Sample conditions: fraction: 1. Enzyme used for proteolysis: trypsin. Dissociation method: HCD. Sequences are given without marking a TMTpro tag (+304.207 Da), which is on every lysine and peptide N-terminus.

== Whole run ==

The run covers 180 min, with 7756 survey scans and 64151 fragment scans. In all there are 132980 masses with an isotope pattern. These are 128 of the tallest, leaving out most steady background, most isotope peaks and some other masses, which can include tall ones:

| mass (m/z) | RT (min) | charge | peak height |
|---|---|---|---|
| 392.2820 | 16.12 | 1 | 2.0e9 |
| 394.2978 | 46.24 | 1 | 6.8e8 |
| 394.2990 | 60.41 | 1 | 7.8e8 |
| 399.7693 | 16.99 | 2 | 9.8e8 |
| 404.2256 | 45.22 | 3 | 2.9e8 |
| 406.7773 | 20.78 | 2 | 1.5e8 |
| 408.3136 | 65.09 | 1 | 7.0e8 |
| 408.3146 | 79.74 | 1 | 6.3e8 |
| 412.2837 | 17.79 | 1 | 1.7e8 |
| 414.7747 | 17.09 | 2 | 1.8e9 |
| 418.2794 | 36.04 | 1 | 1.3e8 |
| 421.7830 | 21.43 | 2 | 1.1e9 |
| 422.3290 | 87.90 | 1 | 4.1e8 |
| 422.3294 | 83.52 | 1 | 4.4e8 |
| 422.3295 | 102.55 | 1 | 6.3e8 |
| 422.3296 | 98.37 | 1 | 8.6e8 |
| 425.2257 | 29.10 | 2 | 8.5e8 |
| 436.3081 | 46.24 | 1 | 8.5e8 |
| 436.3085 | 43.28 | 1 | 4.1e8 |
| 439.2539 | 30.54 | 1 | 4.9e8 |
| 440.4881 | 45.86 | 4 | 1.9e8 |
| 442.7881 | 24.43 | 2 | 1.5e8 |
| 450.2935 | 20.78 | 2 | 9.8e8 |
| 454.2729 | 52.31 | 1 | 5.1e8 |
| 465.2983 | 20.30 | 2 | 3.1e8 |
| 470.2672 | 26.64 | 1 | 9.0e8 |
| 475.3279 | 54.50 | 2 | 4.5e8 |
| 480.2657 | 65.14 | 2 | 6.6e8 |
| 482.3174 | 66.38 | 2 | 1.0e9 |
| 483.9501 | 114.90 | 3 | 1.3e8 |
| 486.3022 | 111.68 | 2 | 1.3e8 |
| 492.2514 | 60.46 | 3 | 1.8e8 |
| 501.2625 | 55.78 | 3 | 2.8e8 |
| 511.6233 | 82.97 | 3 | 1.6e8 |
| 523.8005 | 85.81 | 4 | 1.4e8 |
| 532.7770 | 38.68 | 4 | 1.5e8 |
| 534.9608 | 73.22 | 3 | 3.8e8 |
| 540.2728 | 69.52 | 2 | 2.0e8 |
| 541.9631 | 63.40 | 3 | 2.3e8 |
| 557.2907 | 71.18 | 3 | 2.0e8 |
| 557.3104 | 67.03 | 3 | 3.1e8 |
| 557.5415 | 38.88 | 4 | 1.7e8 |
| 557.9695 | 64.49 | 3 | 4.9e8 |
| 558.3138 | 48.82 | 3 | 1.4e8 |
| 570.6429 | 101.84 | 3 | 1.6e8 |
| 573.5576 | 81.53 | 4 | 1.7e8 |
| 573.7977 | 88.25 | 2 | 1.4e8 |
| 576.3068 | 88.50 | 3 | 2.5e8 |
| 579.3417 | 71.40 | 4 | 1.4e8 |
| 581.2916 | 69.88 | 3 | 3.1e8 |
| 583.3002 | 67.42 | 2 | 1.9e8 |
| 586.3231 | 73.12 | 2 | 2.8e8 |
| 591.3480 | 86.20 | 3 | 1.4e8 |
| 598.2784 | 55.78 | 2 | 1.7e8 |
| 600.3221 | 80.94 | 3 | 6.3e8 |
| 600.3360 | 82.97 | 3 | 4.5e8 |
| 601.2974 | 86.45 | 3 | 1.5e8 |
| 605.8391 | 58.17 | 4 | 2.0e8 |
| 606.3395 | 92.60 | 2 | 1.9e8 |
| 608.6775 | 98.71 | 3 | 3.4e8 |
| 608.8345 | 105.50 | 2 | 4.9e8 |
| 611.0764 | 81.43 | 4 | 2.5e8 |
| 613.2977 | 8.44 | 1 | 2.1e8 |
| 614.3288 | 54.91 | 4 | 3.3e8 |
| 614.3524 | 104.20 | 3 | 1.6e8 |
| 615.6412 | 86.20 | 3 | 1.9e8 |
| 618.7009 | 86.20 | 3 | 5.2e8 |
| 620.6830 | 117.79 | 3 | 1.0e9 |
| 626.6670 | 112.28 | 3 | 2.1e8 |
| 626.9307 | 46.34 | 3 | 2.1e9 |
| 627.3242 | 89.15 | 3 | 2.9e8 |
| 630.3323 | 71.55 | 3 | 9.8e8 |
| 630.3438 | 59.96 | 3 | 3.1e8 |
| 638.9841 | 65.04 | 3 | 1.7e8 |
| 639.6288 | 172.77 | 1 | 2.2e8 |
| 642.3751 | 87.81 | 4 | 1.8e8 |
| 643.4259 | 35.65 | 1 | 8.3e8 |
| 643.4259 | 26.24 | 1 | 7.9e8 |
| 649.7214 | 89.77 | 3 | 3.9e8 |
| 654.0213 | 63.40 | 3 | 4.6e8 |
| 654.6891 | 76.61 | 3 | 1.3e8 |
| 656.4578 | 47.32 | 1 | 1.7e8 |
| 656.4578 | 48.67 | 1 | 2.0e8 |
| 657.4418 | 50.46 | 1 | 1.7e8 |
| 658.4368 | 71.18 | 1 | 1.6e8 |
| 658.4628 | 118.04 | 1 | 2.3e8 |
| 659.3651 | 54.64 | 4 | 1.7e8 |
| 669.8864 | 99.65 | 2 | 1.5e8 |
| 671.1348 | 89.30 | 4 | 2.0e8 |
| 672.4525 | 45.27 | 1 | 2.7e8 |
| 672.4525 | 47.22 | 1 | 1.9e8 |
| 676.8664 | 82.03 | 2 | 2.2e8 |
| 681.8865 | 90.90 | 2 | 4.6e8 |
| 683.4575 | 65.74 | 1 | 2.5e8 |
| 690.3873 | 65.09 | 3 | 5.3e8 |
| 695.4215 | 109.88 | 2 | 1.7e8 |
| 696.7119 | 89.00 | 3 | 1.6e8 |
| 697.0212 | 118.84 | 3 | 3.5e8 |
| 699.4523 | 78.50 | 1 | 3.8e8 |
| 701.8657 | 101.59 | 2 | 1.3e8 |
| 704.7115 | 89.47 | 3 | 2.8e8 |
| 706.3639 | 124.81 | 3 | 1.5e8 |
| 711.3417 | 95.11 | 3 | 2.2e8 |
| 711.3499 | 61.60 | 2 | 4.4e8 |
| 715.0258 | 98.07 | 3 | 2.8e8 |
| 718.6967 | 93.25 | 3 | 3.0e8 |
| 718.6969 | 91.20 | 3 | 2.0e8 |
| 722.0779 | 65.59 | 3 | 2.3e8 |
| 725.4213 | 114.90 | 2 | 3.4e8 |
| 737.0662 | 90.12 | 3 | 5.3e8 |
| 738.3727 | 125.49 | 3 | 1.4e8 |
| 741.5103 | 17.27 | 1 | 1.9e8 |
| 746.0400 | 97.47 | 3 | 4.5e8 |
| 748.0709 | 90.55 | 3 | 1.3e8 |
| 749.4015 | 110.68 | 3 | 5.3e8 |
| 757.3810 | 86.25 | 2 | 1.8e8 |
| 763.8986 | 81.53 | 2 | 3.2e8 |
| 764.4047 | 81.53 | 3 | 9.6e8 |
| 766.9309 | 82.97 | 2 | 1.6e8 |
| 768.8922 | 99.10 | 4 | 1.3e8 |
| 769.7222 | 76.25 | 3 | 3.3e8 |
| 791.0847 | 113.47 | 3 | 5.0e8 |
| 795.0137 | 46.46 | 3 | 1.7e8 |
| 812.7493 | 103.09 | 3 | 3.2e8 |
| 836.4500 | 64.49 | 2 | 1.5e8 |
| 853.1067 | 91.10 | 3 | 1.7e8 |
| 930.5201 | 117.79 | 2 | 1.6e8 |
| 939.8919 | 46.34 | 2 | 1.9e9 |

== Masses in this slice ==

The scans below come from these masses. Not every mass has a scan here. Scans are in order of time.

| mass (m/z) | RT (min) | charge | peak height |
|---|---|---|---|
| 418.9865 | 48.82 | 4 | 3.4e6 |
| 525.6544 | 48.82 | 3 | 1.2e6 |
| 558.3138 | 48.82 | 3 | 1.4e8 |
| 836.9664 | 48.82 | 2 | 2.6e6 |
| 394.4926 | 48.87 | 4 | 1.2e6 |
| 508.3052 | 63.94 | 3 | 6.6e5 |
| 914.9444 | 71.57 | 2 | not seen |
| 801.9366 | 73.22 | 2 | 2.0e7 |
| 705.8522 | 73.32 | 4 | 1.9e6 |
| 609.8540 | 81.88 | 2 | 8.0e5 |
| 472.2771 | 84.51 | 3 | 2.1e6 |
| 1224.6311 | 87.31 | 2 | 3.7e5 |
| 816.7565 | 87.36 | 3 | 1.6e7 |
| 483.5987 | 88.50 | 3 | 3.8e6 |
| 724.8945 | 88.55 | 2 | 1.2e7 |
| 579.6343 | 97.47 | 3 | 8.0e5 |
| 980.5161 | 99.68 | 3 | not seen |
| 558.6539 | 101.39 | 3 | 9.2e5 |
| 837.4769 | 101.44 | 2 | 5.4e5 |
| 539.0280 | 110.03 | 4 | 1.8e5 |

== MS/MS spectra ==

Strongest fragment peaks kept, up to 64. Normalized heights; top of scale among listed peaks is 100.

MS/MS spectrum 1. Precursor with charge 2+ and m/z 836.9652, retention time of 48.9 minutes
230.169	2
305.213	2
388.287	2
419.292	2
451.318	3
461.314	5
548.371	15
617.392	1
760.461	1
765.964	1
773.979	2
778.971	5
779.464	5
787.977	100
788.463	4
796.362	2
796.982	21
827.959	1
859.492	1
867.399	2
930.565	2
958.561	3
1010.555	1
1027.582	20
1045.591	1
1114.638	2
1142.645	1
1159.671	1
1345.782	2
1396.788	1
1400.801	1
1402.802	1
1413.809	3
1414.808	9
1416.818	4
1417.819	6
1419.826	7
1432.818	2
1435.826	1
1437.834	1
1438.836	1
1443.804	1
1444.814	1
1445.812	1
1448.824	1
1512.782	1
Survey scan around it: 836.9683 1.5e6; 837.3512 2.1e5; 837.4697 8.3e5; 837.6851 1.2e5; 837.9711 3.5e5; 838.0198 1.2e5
Fragment matches: 305.213 whole tag; 451.318 y1; 461.314 b1; 548.371 y2; 617.392 y3-H3PO4; 760.461 a4; 787.977 precursor-H3PO4^2+; 788.463 b4; 827.959 precursor-H2O^2+; 859.492 b5; 930.565 a6; 958.561 b6; 1027.582 b7-H3PO4; 1114.638 y8-H3PO4
Assignment: RPTEAVS(+79.97)PK, probability 99%

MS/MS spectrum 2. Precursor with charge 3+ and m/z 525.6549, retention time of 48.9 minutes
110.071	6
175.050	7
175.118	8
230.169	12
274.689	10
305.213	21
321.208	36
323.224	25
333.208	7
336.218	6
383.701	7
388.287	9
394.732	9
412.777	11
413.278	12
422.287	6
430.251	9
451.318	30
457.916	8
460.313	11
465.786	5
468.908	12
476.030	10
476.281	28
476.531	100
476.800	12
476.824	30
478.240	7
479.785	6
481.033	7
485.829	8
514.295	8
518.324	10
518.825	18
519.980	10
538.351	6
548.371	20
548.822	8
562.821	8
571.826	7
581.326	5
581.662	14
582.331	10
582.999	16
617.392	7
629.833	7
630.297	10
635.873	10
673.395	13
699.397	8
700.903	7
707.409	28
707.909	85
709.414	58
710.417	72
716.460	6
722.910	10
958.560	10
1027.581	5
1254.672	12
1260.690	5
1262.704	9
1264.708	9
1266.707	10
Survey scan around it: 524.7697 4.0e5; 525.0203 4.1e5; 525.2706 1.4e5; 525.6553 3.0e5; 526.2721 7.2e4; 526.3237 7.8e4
Compared with scan 1, this peptide measures about 97.97 Da lighter. Recurring here: that scan's b6, y1 and y2.
Fragment matches: 274.689 y2^2+; 305.213 whole tag; 321.208 b3-H2O^2+; 394.732 b4^2+; 430.251 b5^2+; 451.318 y1; 479.785 b6^2+; 514.295 b7^2+; 519.980 precursor-NH3^3+; 548.371 y2; 548.822 y8-H2O^2+; 562.821 b8^2+; 617.392 y3; 716.460 y4; 958.560 b6; 1027.581 b7
Assignment: RPTEAVS(-18.01)PK, probability 90%

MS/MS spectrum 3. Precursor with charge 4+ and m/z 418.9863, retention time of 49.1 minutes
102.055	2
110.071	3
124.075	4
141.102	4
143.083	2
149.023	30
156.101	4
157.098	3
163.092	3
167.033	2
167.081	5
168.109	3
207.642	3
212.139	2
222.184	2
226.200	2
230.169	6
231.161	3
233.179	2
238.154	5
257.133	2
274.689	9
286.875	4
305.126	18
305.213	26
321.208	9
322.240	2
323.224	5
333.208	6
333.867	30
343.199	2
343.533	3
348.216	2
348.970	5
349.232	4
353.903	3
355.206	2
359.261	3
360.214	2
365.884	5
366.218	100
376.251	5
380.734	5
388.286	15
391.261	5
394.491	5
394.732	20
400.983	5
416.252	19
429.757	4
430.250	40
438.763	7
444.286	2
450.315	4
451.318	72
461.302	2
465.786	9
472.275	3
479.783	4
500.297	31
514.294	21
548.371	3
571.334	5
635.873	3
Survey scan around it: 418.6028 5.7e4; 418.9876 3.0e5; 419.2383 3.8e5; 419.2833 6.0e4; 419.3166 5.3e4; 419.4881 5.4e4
Against scan 2, this peptide measures about 97.97 Da heavier. Recurring here: that scan's b4^2+, b5^2+, b6^2+, y1, y2 and y2^2+.
Fragment matches: 102.055 imm(E); 231.161 b1^2+; 274.689 y2^2+; 305.213 whole tag; 321.208 b3-H2O^2+; 394.491 precursor-H3PO4^4+; 394.732 b4^2+; 430.250 b5^2+; 451.318 y1; 479.783 b6^2+; 514.294 b7-H3PO4^2+; 548.371 y2
Assignment: RPTEAVS(+79.97)PK, probability 99%

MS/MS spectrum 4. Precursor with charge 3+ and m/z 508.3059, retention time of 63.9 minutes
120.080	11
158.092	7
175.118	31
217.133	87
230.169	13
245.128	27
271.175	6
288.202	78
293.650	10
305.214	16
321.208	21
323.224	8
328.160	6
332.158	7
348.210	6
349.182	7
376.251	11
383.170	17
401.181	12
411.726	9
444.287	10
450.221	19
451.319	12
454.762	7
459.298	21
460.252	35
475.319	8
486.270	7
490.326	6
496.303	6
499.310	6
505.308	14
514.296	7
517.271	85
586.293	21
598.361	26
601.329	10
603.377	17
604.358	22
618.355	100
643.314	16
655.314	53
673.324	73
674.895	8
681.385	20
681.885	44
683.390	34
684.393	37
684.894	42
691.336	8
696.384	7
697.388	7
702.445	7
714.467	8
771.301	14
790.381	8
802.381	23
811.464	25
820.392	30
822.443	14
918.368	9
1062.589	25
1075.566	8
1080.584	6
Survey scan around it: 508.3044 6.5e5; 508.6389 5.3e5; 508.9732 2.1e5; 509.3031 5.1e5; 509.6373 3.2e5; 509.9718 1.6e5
Fragment matches: 158.092 y1-NH3; 175.118 y1; 271.175 y2-NH3; 288.202 y2; 305.214 whole tag; 348.210 b4-NH3^2+; 454.762 y8^2+; 496.303 b7-H2O^2+; 505.308 b7^2+; 514.296 y4; 598.361 b3-NH3; 601.329 y5; 618.355 b9^2+; 674.895 b10^2+; 697.388 y6-NH3; 811.464 y7; 1062.589 y10
Assignment: RPGPPLSPEIR, probability 99%

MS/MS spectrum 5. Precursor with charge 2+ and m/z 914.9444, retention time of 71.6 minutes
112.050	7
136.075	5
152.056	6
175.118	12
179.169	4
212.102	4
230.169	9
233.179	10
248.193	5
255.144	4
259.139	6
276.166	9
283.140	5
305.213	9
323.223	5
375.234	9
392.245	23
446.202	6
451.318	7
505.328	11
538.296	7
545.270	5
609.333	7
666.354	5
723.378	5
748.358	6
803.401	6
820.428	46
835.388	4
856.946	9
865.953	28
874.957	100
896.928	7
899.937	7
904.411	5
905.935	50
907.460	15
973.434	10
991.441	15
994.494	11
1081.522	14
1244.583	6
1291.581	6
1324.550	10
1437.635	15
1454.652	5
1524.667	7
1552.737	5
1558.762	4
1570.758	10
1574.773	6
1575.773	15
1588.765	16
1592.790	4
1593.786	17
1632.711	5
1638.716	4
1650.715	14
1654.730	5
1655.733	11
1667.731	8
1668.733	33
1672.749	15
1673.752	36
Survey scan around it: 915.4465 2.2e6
Fragment matches: 136.075 imm(Y); 175.118 y1; 212.102 int. PGG; 259.139 y2-NH3; 276.166 y2; 283.140 int. PGGA; 305.213 whole tag; 375.234 y3; 392.245 b1; 446.202 int. PGGAY; 505.328 b2; 538.296 y4; 545.270 int. PGGAYV; 609.333 y5; 666.354 y6; 723.378 y7; 748.358 b3; 803.401 y8-NH3; 820.428 y8; 835.388 b4; 865.953 precursor-H3PO4^2+; 904.411 b5-H2O; 905.935 precursor-H2O^2+; 907.460 y9; 991.441 b6-H2O; 994.494 y10; 1081.522 y11; 1291.581 b10; 1324.550 y12; 1437.635 y13; 1454.652 b11
Assignment: SLY(+79.97)SSSPGGAYVTR, probability 99%

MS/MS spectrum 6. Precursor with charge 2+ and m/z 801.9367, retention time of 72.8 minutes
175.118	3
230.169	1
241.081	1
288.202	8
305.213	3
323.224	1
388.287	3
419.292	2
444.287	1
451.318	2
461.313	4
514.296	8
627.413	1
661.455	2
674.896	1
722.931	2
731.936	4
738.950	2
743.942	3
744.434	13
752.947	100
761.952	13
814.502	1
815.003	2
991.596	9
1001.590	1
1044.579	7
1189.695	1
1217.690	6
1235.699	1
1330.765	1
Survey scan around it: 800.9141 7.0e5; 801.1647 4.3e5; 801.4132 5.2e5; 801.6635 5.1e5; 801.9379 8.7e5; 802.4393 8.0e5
Against scan 4, this peptide measures about 79.96 Da heavier. Shared peaks include that scan's y1, y2 and y4.
Fragment matches: 175.118 y1; 288.202 y2; 305.213 whole tag; 461.313 b1; 514.296 y4; 752.947 precursor-H3PO4^2+; 991.596 b7-H3PO4; 1044.579 y10-H3PO4; 1217.690 b9-H3PO4; 1330.765 b10-H3PO4
Assignment: RPGPPLS(+79.97)PEIR, probability 70%

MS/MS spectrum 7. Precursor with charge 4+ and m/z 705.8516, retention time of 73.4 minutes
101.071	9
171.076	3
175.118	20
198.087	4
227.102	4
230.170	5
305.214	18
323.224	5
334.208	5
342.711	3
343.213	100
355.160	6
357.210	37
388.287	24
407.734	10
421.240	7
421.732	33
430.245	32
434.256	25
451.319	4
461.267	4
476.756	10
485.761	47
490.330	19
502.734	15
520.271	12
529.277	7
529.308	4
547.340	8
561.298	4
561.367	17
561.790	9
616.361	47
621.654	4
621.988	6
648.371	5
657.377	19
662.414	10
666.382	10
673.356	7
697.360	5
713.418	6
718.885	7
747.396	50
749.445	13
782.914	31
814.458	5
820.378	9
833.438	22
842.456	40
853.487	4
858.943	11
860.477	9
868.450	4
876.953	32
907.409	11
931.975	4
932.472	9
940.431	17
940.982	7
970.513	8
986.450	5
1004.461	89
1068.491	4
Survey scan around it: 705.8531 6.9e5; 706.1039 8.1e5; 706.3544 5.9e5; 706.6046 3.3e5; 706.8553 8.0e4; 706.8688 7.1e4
Fragment matches: 101.071 imm(Q); 175.118 y1; 227.102 int. PE; 305.214 whole tag; 355.160 int. PEQ; 434.256 b1; 490.330 int. GK; 502.734 y10^2+; 547.340 b2; 561.298 y5; 561.367 int. AGK; 616.361 b3-H3PO4; 662.414 int. TAGK; 713.418 b4-H3PO4; 718.885 y11^2+; 747.396 y12^2+; 782.914 y13^2+; 820.378 y8; 833.438 y14^2+; 842.456 b5-H3PO4; 876.953 y15^2+; 907.409 y9; 931.975 y16-H2O^2+; 932.472 y16-NH3^2+; 940.431 b5; 940.982 y16^2+; 970.513 b6-H3PO4; 986.450 y10-H2O; 1004.461 y10; 1068.491 b6
Assignment: ELS(+79.97)PEQSTAGKPSDGSSALDR, probability 99%

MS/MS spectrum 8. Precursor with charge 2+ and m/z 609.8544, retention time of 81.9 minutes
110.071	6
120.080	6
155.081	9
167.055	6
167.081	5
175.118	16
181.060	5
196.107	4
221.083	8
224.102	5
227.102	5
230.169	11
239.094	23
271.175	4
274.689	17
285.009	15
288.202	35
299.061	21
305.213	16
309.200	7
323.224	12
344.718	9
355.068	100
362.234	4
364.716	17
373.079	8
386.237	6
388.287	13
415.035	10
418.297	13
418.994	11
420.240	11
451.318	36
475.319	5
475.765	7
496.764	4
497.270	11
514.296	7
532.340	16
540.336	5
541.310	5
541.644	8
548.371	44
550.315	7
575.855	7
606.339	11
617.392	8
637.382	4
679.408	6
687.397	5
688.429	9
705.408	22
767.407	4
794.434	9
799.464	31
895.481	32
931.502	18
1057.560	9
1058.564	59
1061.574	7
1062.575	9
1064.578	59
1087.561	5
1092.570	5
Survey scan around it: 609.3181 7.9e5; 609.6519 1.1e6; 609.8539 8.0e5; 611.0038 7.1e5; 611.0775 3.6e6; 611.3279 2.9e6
Fragment matches: 175.118 y1; 271.175 y2-NH3; 288.202 y2; 305.213 whole tag; 420.240 b1; 497.270 y4-NH3; 514.296 y4; 606.339 b3; 687.397 b4-H2O; 705.408 b4; 799.464 y7; 931.502 b6
Assignment: DVSVPELR, probability 95%

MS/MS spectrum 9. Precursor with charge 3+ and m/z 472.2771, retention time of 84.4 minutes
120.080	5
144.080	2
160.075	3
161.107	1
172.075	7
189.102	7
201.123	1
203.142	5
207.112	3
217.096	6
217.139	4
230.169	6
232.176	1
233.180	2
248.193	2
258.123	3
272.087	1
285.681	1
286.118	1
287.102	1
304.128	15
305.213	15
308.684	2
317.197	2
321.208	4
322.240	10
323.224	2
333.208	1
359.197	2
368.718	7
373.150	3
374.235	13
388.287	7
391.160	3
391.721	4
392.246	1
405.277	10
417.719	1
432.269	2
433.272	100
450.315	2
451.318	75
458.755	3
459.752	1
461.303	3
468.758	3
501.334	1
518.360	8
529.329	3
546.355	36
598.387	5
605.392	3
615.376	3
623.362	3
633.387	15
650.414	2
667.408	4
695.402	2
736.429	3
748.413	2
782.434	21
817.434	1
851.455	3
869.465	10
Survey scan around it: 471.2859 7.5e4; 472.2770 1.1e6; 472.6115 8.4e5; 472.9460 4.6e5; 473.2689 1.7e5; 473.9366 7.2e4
Fragment matches: 120.080 imm(F); 189.102 int. S(-18.01)F-CO; 201.123 int. LS; 217.096 int. S(-18.01)F; 272.087 int. SDS(-18.01); 305.213 whole tag; 391.721 y4^2+; 405.277 a1; 433.272 b1; 451.318 y1; 518.360 a2; 529.329 b2-NH3; 546.355 b2; 598.387 y2; 605.392 a3; 615.376 b3-H2O; 633.387 b3; 667.408 y3; 748.413 b4; 782.434 y4; 817.434 b5; 851.455 y5-H2O; 869.465 y5
Assignment: QLSDS(-18.01)FK, probability 90%

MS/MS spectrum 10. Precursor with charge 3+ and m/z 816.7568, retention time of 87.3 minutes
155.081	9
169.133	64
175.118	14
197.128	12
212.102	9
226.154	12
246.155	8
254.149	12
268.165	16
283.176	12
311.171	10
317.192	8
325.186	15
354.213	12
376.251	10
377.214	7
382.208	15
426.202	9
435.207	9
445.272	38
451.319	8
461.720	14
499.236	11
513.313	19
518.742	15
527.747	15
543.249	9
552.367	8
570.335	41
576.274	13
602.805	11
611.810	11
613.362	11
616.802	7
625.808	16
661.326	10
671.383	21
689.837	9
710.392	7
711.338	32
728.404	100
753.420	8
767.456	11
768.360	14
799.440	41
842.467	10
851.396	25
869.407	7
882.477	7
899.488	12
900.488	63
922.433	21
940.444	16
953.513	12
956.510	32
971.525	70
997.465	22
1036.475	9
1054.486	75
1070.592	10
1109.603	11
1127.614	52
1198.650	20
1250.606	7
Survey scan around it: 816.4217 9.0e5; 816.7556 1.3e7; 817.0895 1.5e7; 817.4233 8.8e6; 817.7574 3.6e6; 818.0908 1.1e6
Fragment matches: 155.081 int. GP; 169.133 int. PV-CO; 175.118 y1; 197.128 int. PV; 212.102 int. GGP; 246.155 y2; 254.149 int. GPV; 268.165 int. PVA; 311.171 int. GGPV; 317.192 y3; 325.186 int. GPVA; 376.251 b1; 445.272 b2-H3PO4; 513.313 y5; 543.249 b2; 570.335 y6; 613.362 b4-H3PO4; 671.383 y7; 710.392 y8-H2O; 711.338 b4; 728.404 y8; 768.360 b5; 799.440 y9; 842.467 b7-H3PO4; 851.396 b6-H2O; 869.407 b6; 882.477 y10-H2O; 899.488 b8-H3PO4; 900.488 y10; 922.433 b7-H2O; 940.444 b7; 953.513 y23^2+; 956.510 b9-H3PO4; 971.525 y11; 997.465 b8; 1036.475 b9-H2O; 1054.486 b9; 1070.592 y12; 1109.603 y13-H2O; 1127.614 y13; 1198.650 y14; 1250.606 b11
Assignment: AS(+79.97)PAGTAGGPVAGVATAGTGPVAAR, probability 99%

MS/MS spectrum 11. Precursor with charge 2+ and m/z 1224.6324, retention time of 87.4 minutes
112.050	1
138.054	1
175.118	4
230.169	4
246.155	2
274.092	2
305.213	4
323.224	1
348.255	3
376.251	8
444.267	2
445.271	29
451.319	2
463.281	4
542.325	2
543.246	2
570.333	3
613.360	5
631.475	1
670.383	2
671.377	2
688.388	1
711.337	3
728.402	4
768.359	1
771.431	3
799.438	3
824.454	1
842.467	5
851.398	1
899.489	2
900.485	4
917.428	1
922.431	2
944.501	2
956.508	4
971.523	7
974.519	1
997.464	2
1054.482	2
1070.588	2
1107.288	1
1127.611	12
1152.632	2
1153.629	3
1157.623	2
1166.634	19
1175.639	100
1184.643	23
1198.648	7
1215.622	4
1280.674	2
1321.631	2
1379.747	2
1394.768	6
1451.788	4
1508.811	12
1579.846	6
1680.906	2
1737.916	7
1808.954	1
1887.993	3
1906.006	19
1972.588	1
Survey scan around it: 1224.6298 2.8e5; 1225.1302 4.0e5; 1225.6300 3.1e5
The same neutral mass as scan 10, in a different charge state and at about the same time. Recurring here: that scan's y7, y8, y9, y10, y11, y12, y13 and y14.
Fragment matches: 175.118 y1; 246.155 y2; 305.213 whole tag; 348.255 a1; 376.251 b1; 445.271 b2-H3PO4; 542.325 b3-H3PO4; 543.246 b2; 570.333 y6; 613.360 b4-H3PO4; 670.383 b5-H3PO4; 671.377 y7; 711.337 b4; 728.402 y8; 768.359 b5; 771.431 b6-H3PO4; 799.438 y9; 842.467 b7-H3PO4; 851.398 b6-H2O; 899.489 b8-H3PO4; 900.485 y10; 922.431 b7-H2O; 944.501 y23-H2O^2+; 956.508 b9-H3PO4; 971.523 y11; 997.464 b8; 1054.482 b9; 1070.588 y12; 1127.611 y13; 1152.632 b11-H3PO4; 1153.629 b11-H3PO4 isotope; 1175.639 precursor-H3PO4^2+; 1198.648 y14; 1215.622 precursor-H2O^2+; 1321.631 b12; 1379.747 b14-H3PO4; 1394.768 y16; 1451.788 y17; 1508.811 y18; 1579.846 y19; 1680.906 y20; 1737.916 y21; 1808.954 y22; 1887.993 y23-H2O; 1906.006 y23
Assignment: AS(+79.97)PAGTAGGPVAGVATAGTGPVAAR, probability 99%

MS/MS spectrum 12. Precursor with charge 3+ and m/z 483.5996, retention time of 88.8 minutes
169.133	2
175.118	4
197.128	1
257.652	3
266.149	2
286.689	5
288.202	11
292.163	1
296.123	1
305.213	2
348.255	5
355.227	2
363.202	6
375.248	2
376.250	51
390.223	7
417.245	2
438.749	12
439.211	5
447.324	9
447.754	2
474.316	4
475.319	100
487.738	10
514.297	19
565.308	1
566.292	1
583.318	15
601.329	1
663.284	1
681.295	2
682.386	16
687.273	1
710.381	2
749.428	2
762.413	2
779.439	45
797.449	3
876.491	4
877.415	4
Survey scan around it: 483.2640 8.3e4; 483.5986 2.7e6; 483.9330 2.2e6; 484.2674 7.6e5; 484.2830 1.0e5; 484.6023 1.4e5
Fragment matches: 169.133 int. VP-CO; 175.118 y1; 197.128 int. VP; 257.652 y4^2+; 288.202 y2; 292.163 y5-H3PO4^2+; 305.213 whole tag; 348.255 a1; 376.250 b1; 390.223 y7-H3PO4^2+; 417.245 y3; 438.749 y8-H3PO4^2+; 439.211 y7^2+; 447.324 a2; 475.319 b2; 487.738 y8^2+; 514.297 y4; 583.318 y5-H3PO4; 663.284 y5-H2O; 681.295 y5; 682.386 y6-H3PO4; 687.273 int. PPVS(+79.97)PE; 779.439 y7-H3PO4; 876.491 y8-H3PO4; 877.415 y7
Assignment: AVPPVS(+79.97)PELR, probability 99%

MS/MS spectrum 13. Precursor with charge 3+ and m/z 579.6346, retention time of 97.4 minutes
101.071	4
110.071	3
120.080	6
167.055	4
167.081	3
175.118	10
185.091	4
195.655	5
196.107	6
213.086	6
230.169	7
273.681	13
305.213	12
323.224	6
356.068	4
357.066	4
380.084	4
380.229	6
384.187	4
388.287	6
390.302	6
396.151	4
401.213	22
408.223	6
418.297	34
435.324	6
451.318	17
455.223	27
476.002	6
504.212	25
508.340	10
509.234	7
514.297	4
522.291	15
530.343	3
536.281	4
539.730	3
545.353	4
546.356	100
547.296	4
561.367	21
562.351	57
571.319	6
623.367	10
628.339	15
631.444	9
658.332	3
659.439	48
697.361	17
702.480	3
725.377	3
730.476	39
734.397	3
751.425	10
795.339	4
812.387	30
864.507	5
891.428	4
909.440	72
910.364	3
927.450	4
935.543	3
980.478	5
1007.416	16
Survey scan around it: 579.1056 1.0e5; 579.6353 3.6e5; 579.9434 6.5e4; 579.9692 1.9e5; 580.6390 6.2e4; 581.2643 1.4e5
Fragment matches: 101.071 imm(Q); 175.118 y1; 185.091 int. PD-CO; 213.086 int. PD; 305.213 whole tag; 380.084 int. PDS(+79.97); 384.187 y3-NH3; 390.302 a1; 401.213 y3; 418.297 b1; 455.223 y9-H3PO4^2+; 504.212 y9^2+; 514.297 y4; 539.730 y10^2+; 546.356 b2; 571.319 y5; 628.339 y6; 631.444 a3; 659.439 b3; 697.361 y7-H3PO4; 702.480 a4; 730.476 b4; 795.339 y7; 812.387 y8-H3PO4; 909.440 y9-H3PO4; 910.364 y8; 980.478 y10-H3PO4; 1007.416 y9
Assignment: IQIAPDS(+79.97)GGLPER, probability 99%

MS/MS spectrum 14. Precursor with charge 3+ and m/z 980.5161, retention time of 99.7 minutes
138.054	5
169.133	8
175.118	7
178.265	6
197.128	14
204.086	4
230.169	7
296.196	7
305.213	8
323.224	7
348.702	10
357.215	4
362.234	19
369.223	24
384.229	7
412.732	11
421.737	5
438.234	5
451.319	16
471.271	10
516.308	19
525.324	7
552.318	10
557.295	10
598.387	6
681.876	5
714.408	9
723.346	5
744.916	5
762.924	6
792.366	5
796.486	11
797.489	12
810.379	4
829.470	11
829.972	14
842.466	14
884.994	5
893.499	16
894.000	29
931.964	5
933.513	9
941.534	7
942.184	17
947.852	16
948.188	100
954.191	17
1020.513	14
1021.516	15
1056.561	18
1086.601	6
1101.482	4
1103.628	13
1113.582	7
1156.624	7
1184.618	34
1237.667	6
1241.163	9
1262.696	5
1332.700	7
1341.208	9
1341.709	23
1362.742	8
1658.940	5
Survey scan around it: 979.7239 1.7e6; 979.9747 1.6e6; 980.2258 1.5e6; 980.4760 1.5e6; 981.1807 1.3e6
Fragment matches: 175.118 y1; 296.196 int. PVV; 305.213 whole tag; 362.234 b1; 369.223 y3; 384.229 y6^2+; 516.308 b3; 525.324 y4; 552.318 y10-H3PO4^2+; 681.876 y13-H3PO4^2+; 714.408 b5; 829.470 y16-H3PO4^2+; 829.972 y16-H3PO4^2+ isotope; 842.466 b6; 893.499 y18-H3PO4^2+; 894.000 y18-H3PO4^2+ isotope; 941.534 b7; 947.852 precursor-H3PO4^3+; 1056.561 b8; 1103.628 y10-H3PO4; 1113.582 b9; 1156.624 a10; 1184.618 b10
Assignment: GPGPTQVDGAPVVTGTPVGT(+79.97)LERPPR, probability 85% / GPGPTQVDGAPVVTGT(+79.97)PVGTLERPPR, probability 5%

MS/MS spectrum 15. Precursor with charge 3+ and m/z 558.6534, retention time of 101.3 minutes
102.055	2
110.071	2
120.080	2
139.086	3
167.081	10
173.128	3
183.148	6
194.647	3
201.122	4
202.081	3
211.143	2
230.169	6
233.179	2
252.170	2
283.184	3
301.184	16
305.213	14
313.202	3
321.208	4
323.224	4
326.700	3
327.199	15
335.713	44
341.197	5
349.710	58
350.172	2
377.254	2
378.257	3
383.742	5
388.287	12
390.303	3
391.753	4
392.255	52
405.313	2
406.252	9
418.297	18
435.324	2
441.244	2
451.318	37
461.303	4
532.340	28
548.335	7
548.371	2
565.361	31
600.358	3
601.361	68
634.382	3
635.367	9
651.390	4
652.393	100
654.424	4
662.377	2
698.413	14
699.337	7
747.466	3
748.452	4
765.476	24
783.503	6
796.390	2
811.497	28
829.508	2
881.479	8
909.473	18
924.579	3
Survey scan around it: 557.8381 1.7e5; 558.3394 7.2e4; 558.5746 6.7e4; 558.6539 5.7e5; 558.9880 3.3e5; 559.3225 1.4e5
Fragment matches: 173.128 int. LS-CO; 183.148 int. PL-CO; 201.122 int. LS; 202.081 int. SN; 211.143 int. PL; 283.184 y2^2+; 305.213 whole tag; 326.700 y3^2+; 390.303 a1; 418.297 b1; 451.318 y1; 532.340 b2; 548.335 y2-NH3; 565.361 y2; 601.361 b3-H3PO4; 634.382 y3-H2O; 635.367 y3-NH3; 652.393 y3; 698.413 b4-H3PO4; 699.337 b3; 747.466 y4-H2O; 748.452 y4-NH3; 765.476 y4; 796.390 b4; 811.497 b5-H3PO4; 881.479 a5; 909.473 b5; 924.579 b6-H3PO4
Assignment: LNS(+79.97)PLLSNK, probability 99%

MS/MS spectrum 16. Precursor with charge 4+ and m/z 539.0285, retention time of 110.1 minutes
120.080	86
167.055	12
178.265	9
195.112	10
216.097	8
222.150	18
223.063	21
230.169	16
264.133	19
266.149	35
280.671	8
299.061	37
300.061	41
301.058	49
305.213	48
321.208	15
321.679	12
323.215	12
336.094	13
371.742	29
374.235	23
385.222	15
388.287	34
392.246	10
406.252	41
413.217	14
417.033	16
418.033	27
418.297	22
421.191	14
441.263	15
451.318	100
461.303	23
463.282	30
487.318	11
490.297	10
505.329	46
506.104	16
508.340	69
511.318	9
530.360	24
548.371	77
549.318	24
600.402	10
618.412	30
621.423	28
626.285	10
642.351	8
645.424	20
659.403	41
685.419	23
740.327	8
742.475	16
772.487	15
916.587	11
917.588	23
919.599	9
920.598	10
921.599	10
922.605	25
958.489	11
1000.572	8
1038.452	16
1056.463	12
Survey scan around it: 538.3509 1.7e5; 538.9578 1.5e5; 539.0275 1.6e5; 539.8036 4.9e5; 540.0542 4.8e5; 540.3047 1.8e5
Fragment matches: 120.080 imm(F); 266.149 int. PPA; 305.213 whole tag; 413.217 int. PPAF; 451.318 y1; 549.318 y7^2+; 626.285 b3; 642.351 b4-H3PO4; 685.419 y3; 740.327 b4; 958.489 b7-H3PO4; 1000.572 y6; 1038.452 b7-H2O; 1056.463 b7
Assignment: S(+79.97)PGNTSQPPAFFSK, probability 80%

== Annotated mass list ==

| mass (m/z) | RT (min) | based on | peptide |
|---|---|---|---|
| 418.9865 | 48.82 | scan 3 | RPTEAVS(+79.97)PK |
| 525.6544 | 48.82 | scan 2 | RPTEAVS(-18.01)PK |
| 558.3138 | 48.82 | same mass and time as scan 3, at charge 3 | RPTEAVS(+79.97)PK |
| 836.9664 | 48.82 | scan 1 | RPTEAVS(+79.97)PK |
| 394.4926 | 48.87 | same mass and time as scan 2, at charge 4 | RPTEAVS(-18.01)PK |
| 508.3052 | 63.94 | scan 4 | RPGPPLSPEIR |
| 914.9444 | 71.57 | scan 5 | SLY(+79.97)SSSPGGAYVTR |
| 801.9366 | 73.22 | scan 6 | RPGPPLS(+79.97)PEIR (uncertain) |
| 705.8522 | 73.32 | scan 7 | ELS(+79.97)PEQSTAGKPSDGSSALDR |
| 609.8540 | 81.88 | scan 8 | DVSVPELR |
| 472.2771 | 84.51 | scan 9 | QLSDS(-18.01)FK |
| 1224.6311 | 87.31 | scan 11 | AS(+79.97)PAGTAGGPVAGVATAGTGPVAAR |
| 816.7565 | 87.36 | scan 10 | AS(+79.97)PAGTAGGPVAGVATAGTGPVAAR |
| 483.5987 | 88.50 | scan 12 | AVPPVS(+79.97)PELR |
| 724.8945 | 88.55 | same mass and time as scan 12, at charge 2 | AVPPVS(+79.97)PELR |
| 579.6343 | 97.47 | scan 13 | IQIAPDS(+79.97)GGLPER |
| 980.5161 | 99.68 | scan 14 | GPGPTQVDGAPVVTGTPVGT(+79.97)LERPPR (site uncertain) |
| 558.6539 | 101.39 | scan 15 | LNS(+79.97)PLLSNK |
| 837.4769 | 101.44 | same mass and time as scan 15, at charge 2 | LNS(+79.97)PLLSNK |
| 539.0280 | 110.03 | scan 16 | S(+79.97)PGNTSQPPAFFSK (uncertain) |